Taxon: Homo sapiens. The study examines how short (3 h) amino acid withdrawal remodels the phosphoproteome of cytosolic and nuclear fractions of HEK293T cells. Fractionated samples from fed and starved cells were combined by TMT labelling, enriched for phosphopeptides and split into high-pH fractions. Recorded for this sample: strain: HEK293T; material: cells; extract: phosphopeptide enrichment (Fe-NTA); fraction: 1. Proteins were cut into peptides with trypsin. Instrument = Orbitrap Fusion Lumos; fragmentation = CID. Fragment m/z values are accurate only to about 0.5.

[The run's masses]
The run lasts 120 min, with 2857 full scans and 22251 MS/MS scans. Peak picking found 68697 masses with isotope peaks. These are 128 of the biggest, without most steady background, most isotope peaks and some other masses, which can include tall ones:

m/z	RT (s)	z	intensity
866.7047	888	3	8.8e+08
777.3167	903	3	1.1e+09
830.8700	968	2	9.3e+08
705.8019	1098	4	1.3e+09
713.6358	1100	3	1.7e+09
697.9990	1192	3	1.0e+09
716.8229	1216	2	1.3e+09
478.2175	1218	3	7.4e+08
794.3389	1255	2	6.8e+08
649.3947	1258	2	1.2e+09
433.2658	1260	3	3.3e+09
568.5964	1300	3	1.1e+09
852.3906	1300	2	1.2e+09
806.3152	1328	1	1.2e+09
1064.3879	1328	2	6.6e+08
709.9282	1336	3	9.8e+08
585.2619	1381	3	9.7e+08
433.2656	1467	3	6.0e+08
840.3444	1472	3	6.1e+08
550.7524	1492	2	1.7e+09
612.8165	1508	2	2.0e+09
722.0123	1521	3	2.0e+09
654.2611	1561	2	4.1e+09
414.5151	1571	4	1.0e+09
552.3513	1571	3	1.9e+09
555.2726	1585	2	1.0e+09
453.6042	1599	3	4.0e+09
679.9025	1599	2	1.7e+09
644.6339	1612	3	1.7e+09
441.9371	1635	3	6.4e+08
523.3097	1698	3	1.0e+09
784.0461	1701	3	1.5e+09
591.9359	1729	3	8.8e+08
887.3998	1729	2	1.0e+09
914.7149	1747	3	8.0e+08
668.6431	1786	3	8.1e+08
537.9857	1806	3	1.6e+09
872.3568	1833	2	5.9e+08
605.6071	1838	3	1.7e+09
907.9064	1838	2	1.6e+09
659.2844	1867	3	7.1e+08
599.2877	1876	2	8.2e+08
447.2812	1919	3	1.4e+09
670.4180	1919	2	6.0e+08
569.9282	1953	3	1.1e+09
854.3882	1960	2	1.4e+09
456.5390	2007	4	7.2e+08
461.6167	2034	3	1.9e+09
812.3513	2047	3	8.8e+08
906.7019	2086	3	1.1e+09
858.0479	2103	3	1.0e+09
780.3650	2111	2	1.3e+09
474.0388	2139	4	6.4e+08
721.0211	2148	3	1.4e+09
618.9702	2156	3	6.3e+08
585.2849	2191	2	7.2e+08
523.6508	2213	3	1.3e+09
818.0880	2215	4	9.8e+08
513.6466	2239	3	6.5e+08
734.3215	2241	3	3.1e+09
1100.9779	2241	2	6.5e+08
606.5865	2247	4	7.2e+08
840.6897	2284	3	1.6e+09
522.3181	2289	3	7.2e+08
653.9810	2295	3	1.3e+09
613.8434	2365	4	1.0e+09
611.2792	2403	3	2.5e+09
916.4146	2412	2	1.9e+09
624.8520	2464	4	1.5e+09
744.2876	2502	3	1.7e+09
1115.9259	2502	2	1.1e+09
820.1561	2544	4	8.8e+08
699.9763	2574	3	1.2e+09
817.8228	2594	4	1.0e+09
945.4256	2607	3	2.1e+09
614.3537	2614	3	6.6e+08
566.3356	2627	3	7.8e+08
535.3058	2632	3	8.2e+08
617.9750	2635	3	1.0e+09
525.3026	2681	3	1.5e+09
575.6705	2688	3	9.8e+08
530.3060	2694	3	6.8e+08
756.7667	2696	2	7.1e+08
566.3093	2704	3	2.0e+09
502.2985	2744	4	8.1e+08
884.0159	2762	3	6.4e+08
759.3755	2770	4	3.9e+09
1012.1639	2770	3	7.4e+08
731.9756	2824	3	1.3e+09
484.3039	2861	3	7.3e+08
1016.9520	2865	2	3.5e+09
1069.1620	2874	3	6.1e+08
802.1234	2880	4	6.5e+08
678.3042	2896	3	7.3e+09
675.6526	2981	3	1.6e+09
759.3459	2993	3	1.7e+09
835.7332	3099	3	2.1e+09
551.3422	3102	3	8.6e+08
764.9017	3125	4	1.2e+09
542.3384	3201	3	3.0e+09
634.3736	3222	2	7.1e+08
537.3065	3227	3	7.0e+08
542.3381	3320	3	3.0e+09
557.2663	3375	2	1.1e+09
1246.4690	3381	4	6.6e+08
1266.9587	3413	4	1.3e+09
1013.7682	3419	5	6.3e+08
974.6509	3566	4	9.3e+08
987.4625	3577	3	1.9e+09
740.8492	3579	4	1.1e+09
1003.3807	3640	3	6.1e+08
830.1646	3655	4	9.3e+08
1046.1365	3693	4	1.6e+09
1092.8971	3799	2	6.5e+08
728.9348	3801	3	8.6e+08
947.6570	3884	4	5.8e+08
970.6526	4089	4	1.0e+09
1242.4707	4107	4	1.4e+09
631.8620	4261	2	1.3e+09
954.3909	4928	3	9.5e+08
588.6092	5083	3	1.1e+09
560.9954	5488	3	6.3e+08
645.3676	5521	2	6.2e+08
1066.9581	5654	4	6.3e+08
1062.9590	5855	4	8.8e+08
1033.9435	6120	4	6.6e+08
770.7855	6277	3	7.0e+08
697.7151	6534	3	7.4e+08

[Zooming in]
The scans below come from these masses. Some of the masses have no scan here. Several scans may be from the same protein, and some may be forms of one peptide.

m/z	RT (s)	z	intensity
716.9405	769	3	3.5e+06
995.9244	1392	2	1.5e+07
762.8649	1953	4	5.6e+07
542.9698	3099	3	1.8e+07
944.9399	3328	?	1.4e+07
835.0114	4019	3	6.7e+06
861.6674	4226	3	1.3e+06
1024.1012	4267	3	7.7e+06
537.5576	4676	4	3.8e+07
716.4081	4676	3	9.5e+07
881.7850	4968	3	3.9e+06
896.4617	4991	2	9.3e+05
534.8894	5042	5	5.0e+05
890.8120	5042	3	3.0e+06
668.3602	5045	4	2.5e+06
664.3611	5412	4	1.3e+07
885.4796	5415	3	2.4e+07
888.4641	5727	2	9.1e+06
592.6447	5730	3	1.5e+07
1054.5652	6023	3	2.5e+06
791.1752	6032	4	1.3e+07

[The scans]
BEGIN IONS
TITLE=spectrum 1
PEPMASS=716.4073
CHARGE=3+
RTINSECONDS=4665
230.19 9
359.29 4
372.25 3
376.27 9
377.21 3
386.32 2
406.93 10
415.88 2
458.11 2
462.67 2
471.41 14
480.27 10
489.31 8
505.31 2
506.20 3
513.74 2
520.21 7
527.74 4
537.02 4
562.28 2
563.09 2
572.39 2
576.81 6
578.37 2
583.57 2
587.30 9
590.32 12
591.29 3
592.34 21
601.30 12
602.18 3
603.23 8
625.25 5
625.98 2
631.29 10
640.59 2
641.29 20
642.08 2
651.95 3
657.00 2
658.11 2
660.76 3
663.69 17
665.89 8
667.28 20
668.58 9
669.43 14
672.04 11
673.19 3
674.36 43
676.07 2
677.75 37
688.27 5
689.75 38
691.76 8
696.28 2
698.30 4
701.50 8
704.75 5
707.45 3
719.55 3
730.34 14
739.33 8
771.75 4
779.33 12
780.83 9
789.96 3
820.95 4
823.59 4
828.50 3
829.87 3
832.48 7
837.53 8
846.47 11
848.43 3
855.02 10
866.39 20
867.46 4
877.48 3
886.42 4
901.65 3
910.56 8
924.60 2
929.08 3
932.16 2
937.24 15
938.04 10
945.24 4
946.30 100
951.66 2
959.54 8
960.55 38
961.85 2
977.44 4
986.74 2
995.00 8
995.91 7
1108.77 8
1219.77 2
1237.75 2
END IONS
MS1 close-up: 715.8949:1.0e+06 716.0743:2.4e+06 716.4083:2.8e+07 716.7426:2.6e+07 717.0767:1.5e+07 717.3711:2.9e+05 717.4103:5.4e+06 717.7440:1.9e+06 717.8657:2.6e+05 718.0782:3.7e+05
Best match: (tmt)-RK(tmt)S(ph)ELEFETLK(tmt), confident
Source protein: WD repeat-containing protein 44 (WDR44, Q5JSH3)
Assigned peaks:
  376.27 y_1
  489.31 y_2
  590.32 y_3
  866.39 y_5
  1108.77 y_7
  1237.75 y_8
  386.32 b_1
  910.56 b_3
  576.81 b_5^2+
  641.29 b_6^2+
  779.33 b_8^2+
  829.87 b_9^2+
  886.42 b_10^2+
  832.48 y_10-H3PO4^2+
  406.93 b_3-H3PO4^2+
  527.74 b_5-H3PO4^2+
  592.34 b_6-H3PO4^2+
  665.89 b_7-H3PO4^2+
  730.34 b_8-H3PO4^2+
  780.83 b_9-H3PO4^2+
  837.53 b_10-H3PO4^2+
  471.41 b_4-H3PO4^2+ or y_2-H2O
  377.21 y_1 isotope
  591.29 y_3 isotope
  867.46 y_5 isotope

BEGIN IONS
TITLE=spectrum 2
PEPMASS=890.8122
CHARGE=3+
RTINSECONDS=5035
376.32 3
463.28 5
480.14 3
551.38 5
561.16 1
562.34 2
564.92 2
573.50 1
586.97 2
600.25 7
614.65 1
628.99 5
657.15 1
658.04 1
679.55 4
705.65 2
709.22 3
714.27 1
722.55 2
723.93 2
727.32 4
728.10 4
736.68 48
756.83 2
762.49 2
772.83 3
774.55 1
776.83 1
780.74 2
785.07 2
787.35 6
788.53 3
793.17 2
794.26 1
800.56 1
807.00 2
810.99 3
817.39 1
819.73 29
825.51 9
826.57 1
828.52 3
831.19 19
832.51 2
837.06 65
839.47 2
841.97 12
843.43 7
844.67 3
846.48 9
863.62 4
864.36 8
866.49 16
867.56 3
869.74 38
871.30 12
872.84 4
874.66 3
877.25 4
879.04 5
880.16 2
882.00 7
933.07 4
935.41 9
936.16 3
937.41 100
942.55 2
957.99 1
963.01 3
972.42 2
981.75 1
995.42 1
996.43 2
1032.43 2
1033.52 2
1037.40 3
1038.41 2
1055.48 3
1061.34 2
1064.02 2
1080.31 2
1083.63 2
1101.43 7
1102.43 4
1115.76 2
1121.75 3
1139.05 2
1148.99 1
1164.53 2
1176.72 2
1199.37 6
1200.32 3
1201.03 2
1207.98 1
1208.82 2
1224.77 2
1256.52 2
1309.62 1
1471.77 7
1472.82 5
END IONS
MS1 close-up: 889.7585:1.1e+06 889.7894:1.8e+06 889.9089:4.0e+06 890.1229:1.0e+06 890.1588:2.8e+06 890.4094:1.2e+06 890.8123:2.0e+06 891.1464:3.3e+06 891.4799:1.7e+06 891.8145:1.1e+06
Best match: (tmt)-LSK(tmt)PPFQTNPS(ph)PEM(ox)VSK(tmt), confident
Source protein: AT-rich interactive domain-containing protein 4B (ARID4B, Q4LE39)
Assigned peaks:
  376.32 y_1
  463.28 y_2
  562.34 y_3
  709.22 y_4
  935.41 y_6
  1199.37 y_8
  600.25 y_8^2+
  942.55 y_14^2+
  1164.53 y_16^2+
  787.35 b_3
  679.55 b_8^2+
  1471.77 b_9
  736.68 b_9^2+
  1101.43 y_8-H3PO4
  551.38 y_8-H3PO4^2+
  866.49 b_4-H2O
  819.73 b_11-H3PO4^2+
  788.53 b_3 isotope
  1200.32 y_8 isotope
  1472.82 b_9 isotope

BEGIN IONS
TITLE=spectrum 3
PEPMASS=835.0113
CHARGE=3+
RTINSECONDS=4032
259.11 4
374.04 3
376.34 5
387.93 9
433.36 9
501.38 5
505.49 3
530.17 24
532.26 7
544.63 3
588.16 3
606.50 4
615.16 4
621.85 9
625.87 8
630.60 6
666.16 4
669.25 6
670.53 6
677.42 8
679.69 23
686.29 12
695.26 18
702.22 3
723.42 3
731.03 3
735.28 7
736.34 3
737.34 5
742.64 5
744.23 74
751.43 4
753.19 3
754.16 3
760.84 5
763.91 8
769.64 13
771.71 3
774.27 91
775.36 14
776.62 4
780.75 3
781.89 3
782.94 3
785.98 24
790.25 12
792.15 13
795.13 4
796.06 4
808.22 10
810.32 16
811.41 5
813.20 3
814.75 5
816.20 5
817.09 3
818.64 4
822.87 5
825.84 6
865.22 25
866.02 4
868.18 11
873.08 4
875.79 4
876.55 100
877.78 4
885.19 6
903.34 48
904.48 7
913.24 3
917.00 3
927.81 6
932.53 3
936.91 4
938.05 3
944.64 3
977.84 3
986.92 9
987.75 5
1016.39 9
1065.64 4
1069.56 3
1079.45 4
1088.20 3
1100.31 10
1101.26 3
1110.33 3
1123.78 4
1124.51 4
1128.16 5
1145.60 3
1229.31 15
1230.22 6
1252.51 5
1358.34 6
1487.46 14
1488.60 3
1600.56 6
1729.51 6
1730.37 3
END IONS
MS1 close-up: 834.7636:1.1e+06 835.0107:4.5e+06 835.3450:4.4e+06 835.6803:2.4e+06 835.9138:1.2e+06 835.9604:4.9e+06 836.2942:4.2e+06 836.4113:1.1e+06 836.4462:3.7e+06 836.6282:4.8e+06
Best match: (tmt)-EDNSS(ph)EEEEEIEPFPEER, possible; or (tmt)-EDNS(ph)SEEEEEIEPFPEER, possible
Source protein: AT-rich interactive domain-containing protein 4B (ARID4B, Q4LE39)
Assigned peaks, assuming the first:
  530.17 y_4
  774.27 y_6
  387.93 y_6^2+
  903.34 y_7
  1016.39 y_8
  1145.60 y_9
  702.22 y_11^2+
  588.16 b_3
  1100.31 b_7
  1229.31 b_8
  1358.34 b_9
  679.69 b_9^2+
  1487.46 b_10
  1600.56 b_11
  1729.51 b_12
  865.22 b_12^2+
  695.26 b_10-H3PO4^2+
  986.92 b_15-H3PO4^2+
  744.23 b_10^2+ or b_5-H3PO4
  792.15 b_11-H2O^2+ or b_11-NH3^2+
  775.36 y_6 isotope
  904.48 y_7 isotope
  1101.26 b_7 isotope
  1230.22 b_8 isotope
  1488.60 b_10 isotope
  1730.37 b_12 isotope

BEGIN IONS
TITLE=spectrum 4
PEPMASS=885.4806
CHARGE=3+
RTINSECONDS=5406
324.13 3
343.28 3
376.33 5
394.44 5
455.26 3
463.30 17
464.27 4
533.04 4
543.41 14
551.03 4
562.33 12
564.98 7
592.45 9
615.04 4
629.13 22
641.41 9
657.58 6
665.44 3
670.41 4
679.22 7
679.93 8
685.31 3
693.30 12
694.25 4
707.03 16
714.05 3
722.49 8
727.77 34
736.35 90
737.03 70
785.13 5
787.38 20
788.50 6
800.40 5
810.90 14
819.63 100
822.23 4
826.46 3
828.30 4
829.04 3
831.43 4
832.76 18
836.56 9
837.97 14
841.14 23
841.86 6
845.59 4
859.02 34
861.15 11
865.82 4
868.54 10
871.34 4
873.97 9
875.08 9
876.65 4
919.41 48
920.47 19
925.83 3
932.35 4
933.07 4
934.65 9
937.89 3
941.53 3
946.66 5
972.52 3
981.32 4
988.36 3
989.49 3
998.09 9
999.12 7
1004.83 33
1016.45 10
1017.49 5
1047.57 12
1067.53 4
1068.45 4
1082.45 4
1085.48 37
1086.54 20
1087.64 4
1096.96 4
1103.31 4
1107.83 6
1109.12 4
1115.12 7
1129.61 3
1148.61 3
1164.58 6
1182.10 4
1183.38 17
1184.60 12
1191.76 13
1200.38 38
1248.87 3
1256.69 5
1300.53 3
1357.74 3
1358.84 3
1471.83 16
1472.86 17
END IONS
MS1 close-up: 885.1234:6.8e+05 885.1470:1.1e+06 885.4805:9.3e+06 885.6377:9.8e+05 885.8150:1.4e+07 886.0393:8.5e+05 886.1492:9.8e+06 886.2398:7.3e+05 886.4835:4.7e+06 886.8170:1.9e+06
Compared with scan 2, this peptide measures about 15.99 Da lighter. Shared peaks include that scan's b_3, b_9, b_9^2+, y_1, y_2 and y_3. Moved by the same mass, divided by the ion's charge: that scan's y_4 to 693.30, y_6 to 919.41, y_8 to 1183.38, y_8^2+ to 592.45, y_14^2+ to 934.65.
Best match: (tmt)-LSK(tmt)PPFQTNPS(ph)PEMVSK(tmt), confident
Source protein: AT-rich interactive domain-containing protein 4B (ARID4B, Q4LE39)
Assigned peaks:
  376.33 y_1
  463.30 y_2
  562.33 y_3
  693.30 y_4
  822.23 y_5
  919.41 y_6
  1183.38 y_8
  592.45 y_8^2+
  934.65 y_14^2+
  343.28 b_1
  787.38 b_3
  1256.69 b_7
  629.13 b_7^2+
  1357.74 b_8
  1471.83 b_9
  736.35 b_9^2+
  868.54 b_11^2+
  988.36 y_7-H3PO4
  1085.48 y_8-H3PO4
  543.41 y_8-H3PO4^2+
  1300.53 y_10-H3PO4
  819.63 b_11-H3PO4^2+
  932.35 b_13-H3PO4^2+
  998.09 b_14-H3PO4^2+
  464.27 y_2 isotope
  694.25 y_4 isotope
  920.47 y_6 isotope
  1358.84 b_8 isotope
  1472.86 b_9 isotope

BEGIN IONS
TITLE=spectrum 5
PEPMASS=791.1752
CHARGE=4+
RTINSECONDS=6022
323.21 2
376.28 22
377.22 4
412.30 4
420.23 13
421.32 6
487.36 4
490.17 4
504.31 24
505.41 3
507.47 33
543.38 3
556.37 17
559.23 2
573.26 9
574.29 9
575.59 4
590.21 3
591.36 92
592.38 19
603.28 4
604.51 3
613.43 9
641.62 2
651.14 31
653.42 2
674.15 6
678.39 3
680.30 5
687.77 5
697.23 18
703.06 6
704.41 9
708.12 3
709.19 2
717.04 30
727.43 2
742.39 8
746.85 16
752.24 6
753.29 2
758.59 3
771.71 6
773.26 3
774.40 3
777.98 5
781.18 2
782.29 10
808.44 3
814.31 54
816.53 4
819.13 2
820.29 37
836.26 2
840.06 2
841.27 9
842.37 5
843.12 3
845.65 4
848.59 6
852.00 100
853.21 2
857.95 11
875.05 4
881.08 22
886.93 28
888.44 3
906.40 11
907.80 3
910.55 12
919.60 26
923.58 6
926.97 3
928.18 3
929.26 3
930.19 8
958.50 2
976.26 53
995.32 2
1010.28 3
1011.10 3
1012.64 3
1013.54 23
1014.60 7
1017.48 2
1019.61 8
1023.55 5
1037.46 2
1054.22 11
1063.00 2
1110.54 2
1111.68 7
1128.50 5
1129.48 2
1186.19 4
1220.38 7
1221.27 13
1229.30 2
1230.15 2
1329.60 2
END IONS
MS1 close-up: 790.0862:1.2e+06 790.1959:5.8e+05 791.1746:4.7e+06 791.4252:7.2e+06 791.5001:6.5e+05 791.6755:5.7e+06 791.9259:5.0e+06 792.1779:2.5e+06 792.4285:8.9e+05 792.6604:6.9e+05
Best match: (tmt)-EVDK(tmt)T(ph)PPPQPPLISSMDSISQK(tmt), confident
Source protein: Ankyrin repeat and SAM domain-containing protein 1A (ANKS1A, Q92625)
Assigned peaks:
  376.28 y_1
  504.31 y_2
  591.36 y_3
  704.41 y_4
  906.40 y_6
  1037.46 y_7
  816.53 y_13^2+
  573.26 b_3
  1111.68 b_5
  919.60 b_12^2+
  976.26 b_13^2+
  1186.19 b_17^2+
  574.29 y_3-NH3
  888.44 y_6-H2O
  1013.54 b_5-H3PO4
  507.47 b_5-H3PO4^2+
  717.04 b_9-H3PO4^2+
  910.55 b_12-H2O^2+
  926.97 b_13-H3PO4^2+
  1054.22 b_15-H2O^2+
  814.31 b_11-H3PO4^2+ or b_10^2+
  377.22 y_1 isotope
  505.41 y_2 isotope
  592.38 y_3 isotope
  1014.60 b_5-H3PO4 isotope

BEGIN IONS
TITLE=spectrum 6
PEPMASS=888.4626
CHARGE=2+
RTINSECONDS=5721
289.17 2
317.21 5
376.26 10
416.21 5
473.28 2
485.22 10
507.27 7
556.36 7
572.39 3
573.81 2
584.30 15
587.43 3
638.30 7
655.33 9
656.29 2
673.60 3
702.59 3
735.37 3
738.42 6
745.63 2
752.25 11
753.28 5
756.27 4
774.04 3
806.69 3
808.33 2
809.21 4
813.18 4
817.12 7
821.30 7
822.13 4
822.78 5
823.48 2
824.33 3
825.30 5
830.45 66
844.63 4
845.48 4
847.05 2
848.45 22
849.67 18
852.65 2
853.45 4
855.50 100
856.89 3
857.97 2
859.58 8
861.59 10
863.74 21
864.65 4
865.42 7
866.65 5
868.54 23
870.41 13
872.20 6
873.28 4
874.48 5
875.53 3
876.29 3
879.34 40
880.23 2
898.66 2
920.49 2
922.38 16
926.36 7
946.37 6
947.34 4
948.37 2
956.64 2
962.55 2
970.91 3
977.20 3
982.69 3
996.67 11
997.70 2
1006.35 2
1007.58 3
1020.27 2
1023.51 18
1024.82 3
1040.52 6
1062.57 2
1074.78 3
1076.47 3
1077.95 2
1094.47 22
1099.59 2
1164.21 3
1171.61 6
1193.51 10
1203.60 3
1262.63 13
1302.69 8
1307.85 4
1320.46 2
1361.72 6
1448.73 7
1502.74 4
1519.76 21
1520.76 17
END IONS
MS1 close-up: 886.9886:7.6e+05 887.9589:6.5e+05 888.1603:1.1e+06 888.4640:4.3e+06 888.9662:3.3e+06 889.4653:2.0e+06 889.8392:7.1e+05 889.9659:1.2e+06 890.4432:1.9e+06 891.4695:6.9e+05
Best match: (tmt)-SVS(ph)VATGLNMMK(tmt), confident
Source protein: BAR/IMD domain-containing adapter protein 2-like 1 (BAIAP2L1, Q9UHR4)
Assigned peaks:
  376.26 y_1
  507.27 y_2
  638.30 y_3
  752.25 y_4
  865.42 y_5
  922.38 y_6
  1023.51 y_7
  1094.47 y_8
  1193.51 y_9
  317.21 b_1
  416.21 b_2
  753.28 b_5
  848.45 y_5-NH3
  1076.47 y_8-H2O
  1262.63 y_10-H3PO4
  1361.72 y_11-H3PO4
  485.22 b_3-H3PO4
  584.30 b_4-H3PO4
  655.33 b_5-H3PO4
  756.27 b_6-H3PO4
  926.36 b_8-H3PO4
  1040.52 b_9-H3PO4
  1171.61 b_10-H3PO4
  1302.69 b_11-H3PO4
  289.17 a_1
  879.34 prec-H2O^2+
  656.29 b_5-H3PO4 isotope

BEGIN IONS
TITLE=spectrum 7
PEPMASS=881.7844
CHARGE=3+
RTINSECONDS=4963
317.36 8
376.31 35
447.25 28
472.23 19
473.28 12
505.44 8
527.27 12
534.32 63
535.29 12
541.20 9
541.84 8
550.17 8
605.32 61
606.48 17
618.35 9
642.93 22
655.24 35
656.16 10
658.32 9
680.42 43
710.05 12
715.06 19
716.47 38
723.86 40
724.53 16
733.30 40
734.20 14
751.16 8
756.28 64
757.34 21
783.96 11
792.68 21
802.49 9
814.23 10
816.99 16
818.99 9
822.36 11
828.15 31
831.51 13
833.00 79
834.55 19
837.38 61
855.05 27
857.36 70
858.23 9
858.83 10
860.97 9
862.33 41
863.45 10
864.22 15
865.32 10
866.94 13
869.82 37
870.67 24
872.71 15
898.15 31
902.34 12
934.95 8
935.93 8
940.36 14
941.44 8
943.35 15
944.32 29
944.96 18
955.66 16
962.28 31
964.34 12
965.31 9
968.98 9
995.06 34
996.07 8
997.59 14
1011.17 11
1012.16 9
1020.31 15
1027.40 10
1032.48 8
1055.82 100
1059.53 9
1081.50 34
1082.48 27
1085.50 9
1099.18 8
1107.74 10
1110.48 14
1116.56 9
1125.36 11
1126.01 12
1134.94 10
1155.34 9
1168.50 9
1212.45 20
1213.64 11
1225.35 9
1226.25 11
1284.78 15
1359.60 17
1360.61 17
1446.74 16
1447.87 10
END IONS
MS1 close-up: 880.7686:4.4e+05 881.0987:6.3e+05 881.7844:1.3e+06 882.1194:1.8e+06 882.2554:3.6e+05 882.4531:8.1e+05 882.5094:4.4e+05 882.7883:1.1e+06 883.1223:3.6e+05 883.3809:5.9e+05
Best match: (tmt)-SPLQTPSSGQFSSS(ph)PIQASAK(tmt), probable; or (tmt)-SPLQTPSSGQFSS(ph)SPIQASAK(tmt), unlikely
Source protein: Protein aurora borealis (BORA, Q6PGQ7)
Assigned peaks, assuming the first:
  376.31 y_1
  447.25 y_2
  534.32 y_3
  605.32 y_4
  733.30 y_5
  943.35 y_7
  1110.48 y_8
  1284.78 y_10
  642.93 y_10^2+
  716.47 y_11^2+
  944.32 y_16^2+
  995.06 y_17^2+
  527.27 b_3
  655.24 b_4
  756.28 b_5
  940.36 b_7
  1027.40 b_8
  1212.45 b_10
  1359.60 b_11
  680.42 b_11^2+
  1446.74 b_12
  723.86 b_12^2+
  1055.82 b_18^2+
  1099.18 b_19^2+
  1085.50 b_20-H3PO4^2+
  535.29 y_3 isotope
  606.48 y_4 isotope
  656.16 b_4 isotope
  734.20 y_5 isotope
  757.34 b_5 isotope
  941.44 b_7 isotope
  1213.64 b_10 isotope
  1360.61 b_11 isotope
  1447.87 b_12 isotope

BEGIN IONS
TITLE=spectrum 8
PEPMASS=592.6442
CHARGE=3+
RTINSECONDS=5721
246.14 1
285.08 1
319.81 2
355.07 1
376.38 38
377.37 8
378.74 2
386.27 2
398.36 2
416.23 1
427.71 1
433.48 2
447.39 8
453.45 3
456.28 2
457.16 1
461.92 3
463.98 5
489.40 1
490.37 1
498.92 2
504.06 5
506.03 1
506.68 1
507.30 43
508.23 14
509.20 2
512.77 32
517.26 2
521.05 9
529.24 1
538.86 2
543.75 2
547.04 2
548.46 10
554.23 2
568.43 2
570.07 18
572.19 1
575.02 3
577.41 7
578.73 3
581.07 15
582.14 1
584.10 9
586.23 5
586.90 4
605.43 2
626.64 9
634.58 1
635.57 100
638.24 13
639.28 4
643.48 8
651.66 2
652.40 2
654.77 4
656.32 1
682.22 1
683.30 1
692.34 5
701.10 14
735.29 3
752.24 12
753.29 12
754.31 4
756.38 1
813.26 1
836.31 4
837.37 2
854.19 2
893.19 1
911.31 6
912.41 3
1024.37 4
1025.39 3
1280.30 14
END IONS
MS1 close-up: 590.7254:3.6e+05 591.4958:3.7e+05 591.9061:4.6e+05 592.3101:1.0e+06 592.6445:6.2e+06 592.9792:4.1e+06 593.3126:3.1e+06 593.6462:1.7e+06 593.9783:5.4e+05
The same neutral mass as scan 6, in a different charge state and at about the same time. Recurring here: that scan's y_1, y_2, y_3 and y_4.
Best match: (tmt)-SVS(ph)VATGLNMMK(tmt), likely; or (tmt)-S(ph)VSVATGLNMMK(tmt), unlikely
Source protein: BAR/IMD domain-containing adapter protein 2-like 1 (BAIAP2L1, Q9UHR4)
Assigned peaks, assuming the first:
  376.38 y_1
  507.30 y_2
  638.24 y_3
  319.81 y_3^2+
  752.24 y_4
  461.92 y_6^2+
  911.31 b_7
  456.28 b_7^2+
  1024.37 b_8
  570.07 b_9^2+
  635.57 b_10^2+
  701.10 b_11^2+
  584.10 b_4-H3PO4
  756.38 b_6-H3PO4
  836.31 b_6-H2O
  463.98 b_8-H3PO4^2+
  521.05 b_9-H3PO4^2+
  586.23 b_10-H3PO4^2+
  651.66 b_11-H3PO4^2+
  512.77 b_8^2+ or y_7^2+
  626.64 b_10-H2O^2+ or b_10-NH3^2+
  377.37 y_1 isotope
  508.23 y_2 isotope
  639.28 y_3 isotope
  837.37 b_6-H2O isotope
  912.41 b_7 isotope
  1025.39 b_8 isotope

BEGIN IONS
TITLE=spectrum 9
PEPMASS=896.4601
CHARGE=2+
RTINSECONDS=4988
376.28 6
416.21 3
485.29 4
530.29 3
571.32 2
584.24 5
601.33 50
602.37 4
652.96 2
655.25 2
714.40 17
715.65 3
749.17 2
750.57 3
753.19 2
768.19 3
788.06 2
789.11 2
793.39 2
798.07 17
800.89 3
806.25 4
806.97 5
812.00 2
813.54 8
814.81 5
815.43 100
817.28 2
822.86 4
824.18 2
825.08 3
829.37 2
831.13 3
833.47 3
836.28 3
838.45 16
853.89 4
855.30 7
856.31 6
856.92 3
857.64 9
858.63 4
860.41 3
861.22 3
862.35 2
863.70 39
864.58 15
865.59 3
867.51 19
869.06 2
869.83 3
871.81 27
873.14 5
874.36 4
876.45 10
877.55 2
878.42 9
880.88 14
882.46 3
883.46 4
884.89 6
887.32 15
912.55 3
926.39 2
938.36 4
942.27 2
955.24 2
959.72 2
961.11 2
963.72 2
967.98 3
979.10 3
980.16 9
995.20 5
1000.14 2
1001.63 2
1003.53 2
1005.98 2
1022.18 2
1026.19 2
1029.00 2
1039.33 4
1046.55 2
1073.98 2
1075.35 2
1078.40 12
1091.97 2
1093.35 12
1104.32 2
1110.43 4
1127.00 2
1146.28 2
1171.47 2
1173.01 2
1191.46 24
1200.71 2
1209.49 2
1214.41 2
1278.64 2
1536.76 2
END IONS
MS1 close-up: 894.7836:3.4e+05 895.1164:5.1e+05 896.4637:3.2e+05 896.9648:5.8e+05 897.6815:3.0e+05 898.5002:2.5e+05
Best match: (tmt)-SVS(ph)VATGLNMM(ox)K(tmt), possible; or (tmt)-SVS(ph)VATGLNM(ox)MK(tmt), unlikely; or (tmt)-S(ph)VSVATGLNMM(ox)K(tmt), unlikely
Source protein: BAR/IMD domain-containing adapter protein 2-like 1 (BAIAP2L1, Q9UHR4)
Assigned peaks, assuming the first:
  376.28 y_1
  938.36 y_6
  416.21 b_2
  863.70 y_5-H2O
  1278.64 y_10-H3PO4
  485.29 b_3-H3PO4
  584.24 b_4-H3PO4
  655.25 b_5-H3PO4
  813.54 b_7-H3PO4
  883.46 a_7
  887.32 prec-H2O^2+
  864.58 y_5-H2O isotope

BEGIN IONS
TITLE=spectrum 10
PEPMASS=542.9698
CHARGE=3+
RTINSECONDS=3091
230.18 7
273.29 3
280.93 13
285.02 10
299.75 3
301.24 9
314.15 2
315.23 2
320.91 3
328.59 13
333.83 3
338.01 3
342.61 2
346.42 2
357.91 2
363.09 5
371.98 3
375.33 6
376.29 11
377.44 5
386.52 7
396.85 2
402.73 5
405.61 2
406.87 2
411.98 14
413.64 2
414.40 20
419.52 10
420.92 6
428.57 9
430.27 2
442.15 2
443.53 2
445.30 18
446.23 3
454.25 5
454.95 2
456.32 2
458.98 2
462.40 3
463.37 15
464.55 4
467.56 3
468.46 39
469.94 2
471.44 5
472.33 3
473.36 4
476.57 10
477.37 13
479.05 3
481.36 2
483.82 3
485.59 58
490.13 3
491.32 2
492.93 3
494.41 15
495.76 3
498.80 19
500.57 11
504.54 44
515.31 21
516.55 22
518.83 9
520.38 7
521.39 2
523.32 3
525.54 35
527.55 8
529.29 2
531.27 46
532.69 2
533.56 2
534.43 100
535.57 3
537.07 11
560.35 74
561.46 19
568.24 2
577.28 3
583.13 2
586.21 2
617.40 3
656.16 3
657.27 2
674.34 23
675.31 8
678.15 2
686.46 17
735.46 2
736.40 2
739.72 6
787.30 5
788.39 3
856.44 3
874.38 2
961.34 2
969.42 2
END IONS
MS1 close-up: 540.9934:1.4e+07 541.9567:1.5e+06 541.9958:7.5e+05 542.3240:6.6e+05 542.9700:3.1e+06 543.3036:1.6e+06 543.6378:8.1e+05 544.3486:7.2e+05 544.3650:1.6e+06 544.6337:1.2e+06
Best match: (tmt)-RLSS(ph)SLNPSK(tmt), likely; or (tmt)-RLS(ph)SSLNPSK(tmt), unlikely
Source protein: Serine/threonine-protein kinase ATR (ATR, Q13535)
Assigned peaks, assuming the first:
  376.29 y_1
  463.37 y_2
  560.35 y_3
  280.93 y_3^2+
  674.34 y_4
  477.37 b_6^2+
  534.43 b_7^2+
  445.30 y_2-H2O
  371.98 b_5-H3PO4^2+
  411.98 b_5-H2O^2+
  468.46 b_6-H2O^2+
  485.59 b_7-H3PO4^2+
  525.54 b_7-H2O^2+
  577.28 b_9-H3PO4^2+
  471.44 a_2
  537.07 prec-H2O^3+
  446.23 y_2-H2O isotope
  464.55 y_2 isotope
  561.46 y_3 isotope
  675.31 y_4 isotope

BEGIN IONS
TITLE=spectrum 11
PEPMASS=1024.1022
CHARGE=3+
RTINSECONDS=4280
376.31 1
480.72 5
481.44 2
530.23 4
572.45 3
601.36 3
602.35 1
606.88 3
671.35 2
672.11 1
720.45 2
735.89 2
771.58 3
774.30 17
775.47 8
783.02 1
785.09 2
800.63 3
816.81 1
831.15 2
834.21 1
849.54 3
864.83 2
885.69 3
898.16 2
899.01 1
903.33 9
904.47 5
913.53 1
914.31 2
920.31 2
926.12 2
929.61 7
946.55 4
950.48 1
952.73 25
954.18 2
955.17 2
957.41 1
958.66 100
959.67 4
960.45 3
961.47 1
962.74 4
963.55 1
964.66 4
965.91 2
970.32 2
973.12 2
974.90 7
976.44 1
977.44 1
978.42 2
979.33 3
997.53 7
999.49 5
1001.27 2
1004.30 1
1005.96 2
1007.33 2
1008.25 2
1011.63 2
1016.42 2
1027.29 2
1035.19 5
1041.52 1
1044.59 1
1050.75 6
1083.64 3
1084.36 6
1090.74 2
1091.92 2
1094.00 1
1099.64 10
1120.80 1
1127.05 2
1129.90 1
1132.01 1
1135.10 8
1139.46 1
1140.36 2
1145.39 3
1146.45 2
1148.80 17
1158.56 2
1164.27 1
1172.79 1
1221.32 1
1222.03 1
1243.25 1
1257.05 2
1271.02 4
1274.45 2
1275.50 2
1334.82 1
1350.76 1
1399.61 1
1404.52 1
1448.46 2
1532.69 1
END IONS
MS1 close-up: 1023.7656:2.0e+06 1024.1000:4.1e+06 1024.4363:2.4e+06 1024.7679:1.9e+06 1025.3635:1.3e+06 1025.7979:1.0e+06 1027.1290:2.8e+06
Best match: (tmt)-EK(tmt)EDNS(ph)S(ph)EEEEEIEPFPEER isolated at M+1, probable; or (tmt)-EK(tmt)EDN(deam)S(ph)S(ph)EEEEEIEPFPEER, unlikely
Source protein: AT-rich interactive domain-containing protein 4B (ARID4B, Q4LE39)
Assigned peaks, assuming the first:
  530.23 y_4
  774.30 y_6
  903.33 y_7
  1016.42 y_8
  1145.39 y_9
  1274.45 y_10
  480.72 b_4^2+
  962.74 b_11^2+
  1027.29 b_12^2+
  1148.80 b_14^2+
  999.49 y_8-NH3
  572.45 b_6-H3PO4^2+
  720.45 b_8-H3PO4^2+
  849.54 b_10-H3PO4^2+
  978.42 b_12-H3PO4^2+
  1035.19 b_13-H3PO4^2+
  1099.64 b_14-H3PO4^2+
  775.47 y_6 isotope
  904.47 y_7 isotope
  1146.45 y_9 isotope
  1275.50 y_10 isotope

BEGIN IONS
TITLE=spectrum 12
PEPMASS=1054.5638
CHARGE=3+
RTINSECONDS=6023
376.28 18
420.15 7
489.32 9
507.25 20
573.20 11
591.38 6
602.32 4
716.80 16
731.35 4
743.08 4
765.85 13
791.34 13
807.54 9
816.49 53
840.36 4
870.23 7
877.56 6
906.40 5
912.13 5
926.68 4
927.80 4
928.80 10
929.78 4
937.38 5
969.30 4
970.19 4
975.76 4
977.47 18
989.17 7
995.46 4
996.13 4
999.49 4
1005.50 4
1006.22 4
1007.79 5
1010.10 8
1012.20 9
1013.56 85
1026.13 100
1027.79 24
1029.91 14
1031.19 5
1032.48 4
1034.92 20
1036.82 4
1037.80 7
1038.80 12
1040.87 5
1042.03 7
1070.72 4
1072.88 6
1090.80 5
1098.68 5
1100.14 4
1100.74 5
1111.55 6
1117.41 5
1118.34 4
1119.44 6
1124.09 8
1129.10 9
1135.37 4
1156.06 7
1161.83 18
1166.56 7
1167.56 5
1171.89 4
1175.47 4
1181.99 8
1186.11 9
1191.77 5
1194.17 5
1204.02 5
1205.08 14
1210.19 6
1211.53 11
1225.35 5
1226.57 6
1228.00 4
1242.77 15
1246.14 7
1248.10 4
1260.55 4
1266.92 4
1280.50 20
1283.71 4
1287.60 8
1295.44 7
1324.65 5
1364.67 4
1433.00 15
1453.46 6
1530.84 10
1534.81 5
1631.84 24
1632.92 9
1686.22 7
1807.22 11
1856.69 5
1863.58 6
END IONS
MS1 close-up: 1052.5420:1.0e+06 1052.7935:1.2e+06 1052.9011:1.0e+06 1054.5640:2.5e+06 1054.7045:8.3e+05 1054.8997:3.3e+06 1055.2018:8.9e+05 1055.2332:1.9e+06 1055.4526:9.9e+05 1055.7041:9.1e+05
Same neutral mass as scan 5, in a different charge state and at about the same time. The peaks in common include scan 5's b_3, b_5, b_17^2+, y_1, y_3, y_6 and y_13^2+.
Best match: (tmt)-EVDK(tmt)T(ph)PPPQPPLISSMDSISQK(tmt), confident
Source protein: Ankyrin repeat and SAM domain-containing protein 1A (ANKS1A, Q92625)
Assigned peaks:
  376.28 y_1
  591.38 y_3
  791.34 y_5
  906.40 y_6
  1211.53 y_9
  1324.65 y_10
  1534.81 y_12
  1631.84 y_13
  816.49 y_13^2+
  928.80 y_15^2+
  977.47 y_16^2+
  1026.13 y_17^2+
  1295.44 y_19^2+
  573.20 b_3
  1111.55 b_5
  1530.84 b_9
  1186.11 b_17^2+
  807.54 y_13-H2O^2+
  1246.14 y_19-H3PO4^2+
  1013.56 b_5-H3PO4
  507.25 b_5-H3PO4^2+
  1287.60 b_7-H2O
  716.80 b_9-H3PO4^2+
  1280.50 b_20-H3PO4^2+
  765.85 b_9^2+ or b_10-H3PO4^2+
  1632.92 y_13 isotope

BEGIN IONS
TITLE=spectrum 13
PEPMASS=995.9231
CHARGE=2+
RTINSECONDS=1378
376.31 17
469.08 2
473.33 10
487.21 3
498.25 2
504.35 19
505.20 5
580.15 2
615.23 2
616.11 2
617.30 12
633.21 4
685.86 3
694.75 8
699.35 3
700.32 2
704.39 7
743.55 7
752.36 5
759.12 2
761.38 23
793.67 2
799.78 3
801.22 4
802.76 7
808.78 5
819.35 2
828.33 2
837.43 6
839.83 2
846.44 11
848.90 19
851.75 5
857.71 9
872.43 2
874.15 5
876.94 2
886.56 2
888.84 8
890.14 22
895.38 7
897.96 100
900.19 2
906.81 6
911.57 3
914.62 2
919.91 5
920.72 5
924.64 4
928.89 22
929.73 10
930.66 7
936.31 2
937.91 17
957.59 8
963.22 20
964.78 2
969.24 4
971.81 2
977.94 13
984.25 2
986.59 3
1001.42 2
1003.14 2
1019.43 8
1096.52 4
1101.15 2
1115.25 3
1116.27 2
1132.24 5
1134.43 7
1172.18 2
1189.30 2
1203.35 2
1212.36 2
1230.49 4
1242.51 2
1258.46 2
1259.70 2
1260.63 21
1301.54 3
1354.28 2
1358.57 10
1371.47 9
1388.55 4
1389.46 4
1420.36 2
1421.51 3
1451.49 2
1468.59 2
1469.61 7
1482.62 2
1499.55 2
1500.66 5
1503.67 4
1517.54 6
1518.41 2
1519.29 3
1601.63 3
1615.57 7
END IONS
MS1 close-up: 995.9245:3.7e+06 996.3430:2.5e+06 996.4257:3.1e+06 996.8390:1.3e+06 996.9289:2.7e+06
Best match: unidentified

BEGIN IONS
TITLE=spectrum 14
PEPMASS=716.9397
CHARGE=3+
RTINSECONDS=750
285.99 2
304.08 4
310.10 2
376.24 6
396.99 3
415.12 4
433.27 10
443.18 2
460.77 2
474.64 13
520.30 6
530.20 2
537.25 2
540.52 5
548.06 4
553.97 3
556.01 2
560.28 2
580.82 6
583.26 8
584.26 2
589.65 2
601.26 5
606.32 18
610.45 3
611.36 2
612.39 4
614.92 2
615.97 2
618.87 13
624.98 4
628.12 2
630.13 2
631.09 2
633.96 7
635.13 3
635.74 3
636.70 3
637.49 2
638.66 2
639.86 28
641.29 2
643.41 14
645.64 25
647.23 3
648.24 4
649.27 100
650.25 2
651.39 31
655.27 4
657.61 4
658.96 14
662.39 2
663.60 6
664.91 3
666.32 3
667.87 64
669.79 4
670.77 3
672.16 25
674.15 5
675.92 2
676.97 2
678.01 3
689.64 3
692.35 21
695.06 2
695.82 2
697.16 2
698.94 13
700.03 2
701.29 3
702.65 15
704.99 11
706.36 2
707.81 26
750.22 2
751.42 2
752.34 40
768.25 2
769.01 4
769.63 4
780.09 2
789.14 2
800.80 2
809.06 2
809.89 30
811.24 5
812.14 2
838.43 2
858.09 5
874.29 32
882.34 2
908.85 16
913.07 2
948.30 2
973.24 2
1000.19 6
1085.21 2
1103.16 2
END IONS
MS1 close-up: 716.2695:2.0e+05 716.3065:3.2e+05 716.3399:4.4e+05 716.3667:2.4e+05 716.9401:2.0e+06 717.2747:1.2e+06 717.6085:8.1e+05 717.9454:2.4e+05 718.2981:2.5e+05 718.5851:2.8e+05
Best match: (tmt)-EDAEHHPDEDVDES(ph)ES, possible; or (tmt)-EDAEHHPDEDVDESES(ph), possible
Source protein: Crooked neck-like protein 1 (CRNKL1, Q9BZJ0)
Assigned peaks, assuming the first:
  669.79 y_11^2+
  838.43 y_14^2+
  811.24 b_5
  474.64 b_6^2+
  645.64 b_9^2+
  702.65 b_10^2+
  752.34 b_11^2+
  809.89 b_12^2+
  874.29 b_13^2+
  304.08 y_3-H3PO4
  433.27 y_4-H3PO4
  628.12 y_5-H2O
  647.23 y_6-H3PO4
  908.85 b_14-H3PO4^2+
  606.32 b_14-H3PO4^3+
  649.27 b_15-H3PO4^3+
  812.14 b_5 isotope

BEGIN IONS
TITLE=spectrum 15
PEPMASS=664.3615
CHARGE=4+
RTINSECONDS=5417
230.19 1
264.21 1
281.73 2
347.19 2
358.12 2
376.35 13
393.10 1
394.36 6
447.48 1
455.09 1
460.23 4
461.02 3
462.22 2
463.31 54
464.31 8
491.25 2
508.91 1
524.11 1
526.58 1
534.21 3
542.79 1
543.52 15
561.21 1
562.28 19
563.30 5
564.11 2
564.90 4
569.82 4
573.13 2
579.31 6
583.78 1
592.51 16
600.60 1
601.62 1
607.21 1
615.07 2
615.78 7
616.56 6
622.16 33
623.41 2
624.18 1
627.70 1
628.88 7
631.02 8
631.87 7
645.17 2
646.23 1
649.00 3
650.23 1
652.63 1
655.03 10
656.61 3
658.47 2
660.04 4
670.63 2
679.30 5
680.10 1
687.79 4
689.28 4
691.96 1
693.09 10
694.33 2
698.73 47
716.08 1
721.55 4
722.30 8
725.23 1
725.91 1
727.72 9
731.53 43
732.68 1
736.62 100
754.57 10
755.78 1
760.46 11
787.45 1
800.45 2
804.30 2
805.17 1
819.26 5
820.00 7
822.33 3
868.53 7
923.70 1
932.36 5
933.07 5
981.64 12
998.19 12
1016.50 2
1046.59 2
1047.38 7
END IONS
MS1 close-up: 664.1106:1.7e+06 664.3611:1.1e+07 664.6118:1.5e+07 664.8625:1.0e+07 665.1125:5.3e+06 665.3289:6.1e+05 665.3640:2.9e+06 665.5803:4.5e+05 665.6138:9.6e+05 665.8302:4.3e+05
The same neutral mass as scan 4, in a different charge state and at about the same time. The peaks in common include scan 4's b_7^2+, b_9^2+, y_1, y_2, y_3, y_5 and y_8^2+.
Best match: (tmt)-LSK(tmt)PPFQTNPS(ph)PEMVSK(tmt), confident
Source protein: AT-rich interactive domain-containing protein 4B (ARID4B, Q4LE39)
Assigned peaks:
  376.35 y_1
  463.31 y_2
  562.28 y_3
  281.73 y_3^2+
  822.33 y_5
  592.51 y_8^2+
  394.36 b_3^2+
  564.90 b_6^2+
  628.88 b_7^2+
  736.62 b_9^2+
  543.52 y_8-H3PO4^2+
  727.72 b_9-H2O^2+
  998.19 b_14-H3PO4^2+
  981.64 b_5 or b_13^2+
  464.31 y_2 isotope
  563.30 y_3 isotope

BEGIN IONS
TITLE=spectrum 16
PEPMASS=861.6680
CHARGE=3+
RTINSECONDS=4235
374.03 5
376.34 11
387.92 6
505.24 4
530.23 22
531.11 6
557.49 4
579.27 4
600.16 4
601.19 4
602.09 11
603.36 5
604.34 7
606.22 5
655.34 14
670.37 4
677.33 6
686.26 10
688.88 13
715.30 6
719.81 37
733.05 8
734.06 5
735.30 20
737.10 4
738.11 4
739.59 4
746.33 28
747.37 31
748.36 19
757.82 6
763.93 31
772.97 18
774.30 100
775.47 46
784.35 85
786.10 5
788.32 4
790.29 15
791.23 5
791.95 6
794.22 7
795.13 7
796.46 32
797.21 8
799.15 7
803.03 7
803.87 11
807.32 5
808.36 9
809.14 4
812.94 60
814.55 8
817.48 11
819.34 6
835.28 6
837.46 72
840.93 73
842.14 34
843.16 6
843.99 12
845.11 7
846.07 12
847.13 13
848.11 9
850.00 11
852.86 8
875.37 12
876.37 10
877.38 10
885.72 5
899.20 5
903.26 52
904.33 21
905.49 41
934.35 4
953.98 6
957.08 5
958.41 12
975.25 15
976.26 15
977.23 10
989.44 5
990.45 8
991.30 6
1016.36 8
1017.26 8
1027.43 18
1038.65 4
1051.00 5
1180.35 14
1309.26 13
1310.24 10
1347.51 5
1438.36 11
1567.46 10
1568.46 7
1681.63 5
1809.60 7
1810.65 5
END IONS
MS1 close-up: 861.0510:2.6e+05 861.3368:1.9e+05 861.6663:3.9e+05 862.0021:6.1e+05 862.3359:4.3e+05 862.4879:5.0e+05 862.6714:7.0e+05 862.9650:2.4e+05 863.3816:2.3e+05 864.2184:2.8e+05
Best match: (tmt)-EDNS(ph)S(ph)EEEEEIEPFPEER, confident
Source protein: AT-rich interactive domain-containing protein 4B (ARID4B, Q4LE39)
Assigned peaks:
  530.23 y_4
  677.33 y_5
  774.30 y_6
  903.26 y_7
  1016.36 y_8
  1180.35 b_7
  1309.26 b_8
  655.34 b_8^2+
  1438.36 b_9
  719.81 b_9^2+
  1567.46 b_10
  784.35 b_10^2+
  840.93 b_11^2+
  1809.60 b_12
  905.49 b_12^2+
  953.98 b_13^2+
  735.30 b_10-H3PO4^2+
  791.95 b_11-H3PO4^2+
  531.11 y_4 isotope
  775.47 y_6 isotope
  904.33 y_7 isotope
  1310.24 b_8 isotope
  1568.46 b_10 isotope

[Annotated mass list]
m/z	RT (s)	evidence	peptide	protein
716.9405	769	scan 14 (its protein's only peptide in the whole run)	(tmt)-EDAEHHPDEDVDES(ph)ES (site uncertain)	CRNKL1 (rests on one peptide)
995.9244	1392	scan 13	unlabelled	-
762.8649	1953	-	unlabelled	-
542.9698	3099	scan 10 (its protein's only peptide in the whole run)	(tmt)-RLSS(ph)SLNPSK(tmt) (site uncertain)	ATR (rests on one peptide)
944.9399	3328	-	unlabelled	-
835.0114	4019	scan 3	(tmt)-EDNSS(ph)EEEEEIEPFPEER (site uncertain)	ARID4B
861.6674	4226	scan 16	(tmt)-EDNS(ph)S(ph)EEEEEIEPFPEER	ARID4B
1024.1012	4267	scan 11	(tmt)-EK(tmt)EDNS(ph)S(ph)EEEEEIEPFPEER isolated at M+1	ARID4B
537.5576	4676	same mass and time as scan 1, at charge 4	(tmt)-RK(tmt)S(ph)ELEFETLK(tmt)	WDR44
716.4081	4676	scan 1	(tmt)-RK(tmt)S(ph)ELEFETLK(tmt)	WDR44
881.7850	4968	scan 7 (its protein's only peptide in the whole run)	(tmt)-SPLQTPSSGQFSSS(ph)PIQASAK(tmt) (site uncertain)	BORA (rests on one peptide)
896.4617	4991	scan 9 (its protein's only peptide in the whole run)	(tmt)-SVS(ph)VATGLNMM(ox)K(tmt) (site uncertain)	BAIAP2L1 (rests on one peptide)
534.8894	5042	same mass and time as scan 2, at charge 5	(tmt)-LSK(tmt)PPFQTNPS(ph)PEM(ox)VSK(tmt)	ARID4B
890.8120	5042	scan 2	(tmt)-LSK(tmt)PPFQTNPS(ph)PEM(ox)VSK(tmt)	ARID4B
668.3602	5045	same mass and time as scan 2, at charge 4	(tmt)-LSK(tmt)PPFQTNPS(ph)PEM(ox)VSK(tmt)	ARID4B
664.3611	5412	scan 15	(tmt)-LSK(tmt)PPFQTNPS(ph)PEMVSK(tmt)	ARID4B
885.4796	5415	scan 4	(tmt)-LSK(tmt)PPFQTNPS(ph)PEMVSK(tmt)	ARID4B
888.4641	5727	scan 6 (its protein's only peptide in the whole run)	(tmt)-SVS(ph)VATGLNMMK(tmt)	BAIAP2L1 (rests on one peptide)
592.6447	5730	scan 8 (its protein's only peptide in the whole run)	(tmt)-SVS(ph)VATGLNMMK(tmt) (site uncertain)	BAIAP2L1 (rests on one peptide)
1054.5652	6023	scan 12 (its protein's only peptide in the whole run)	(tmt)-EVDK(tmt)T(ph)PPPQPPLISSMDSISQK(tmt)	ANKS1A (rests on one peptide)
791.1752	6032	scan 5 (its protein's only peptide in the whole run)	(tmt)-EVDK(tmt)T(ph)PPPQPPLISSMDSISQK(tmt)	ANKS1A (rests on one peptide)

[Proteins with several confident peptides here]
- Scans 2, 3, 4, 11, 15 and 16: 3 peptides of AT-rich interactive domain-containing protein 4B (ARID4B, Q4LE39). These scans cover residues 290-309 and 665-681 of its 1312 residues.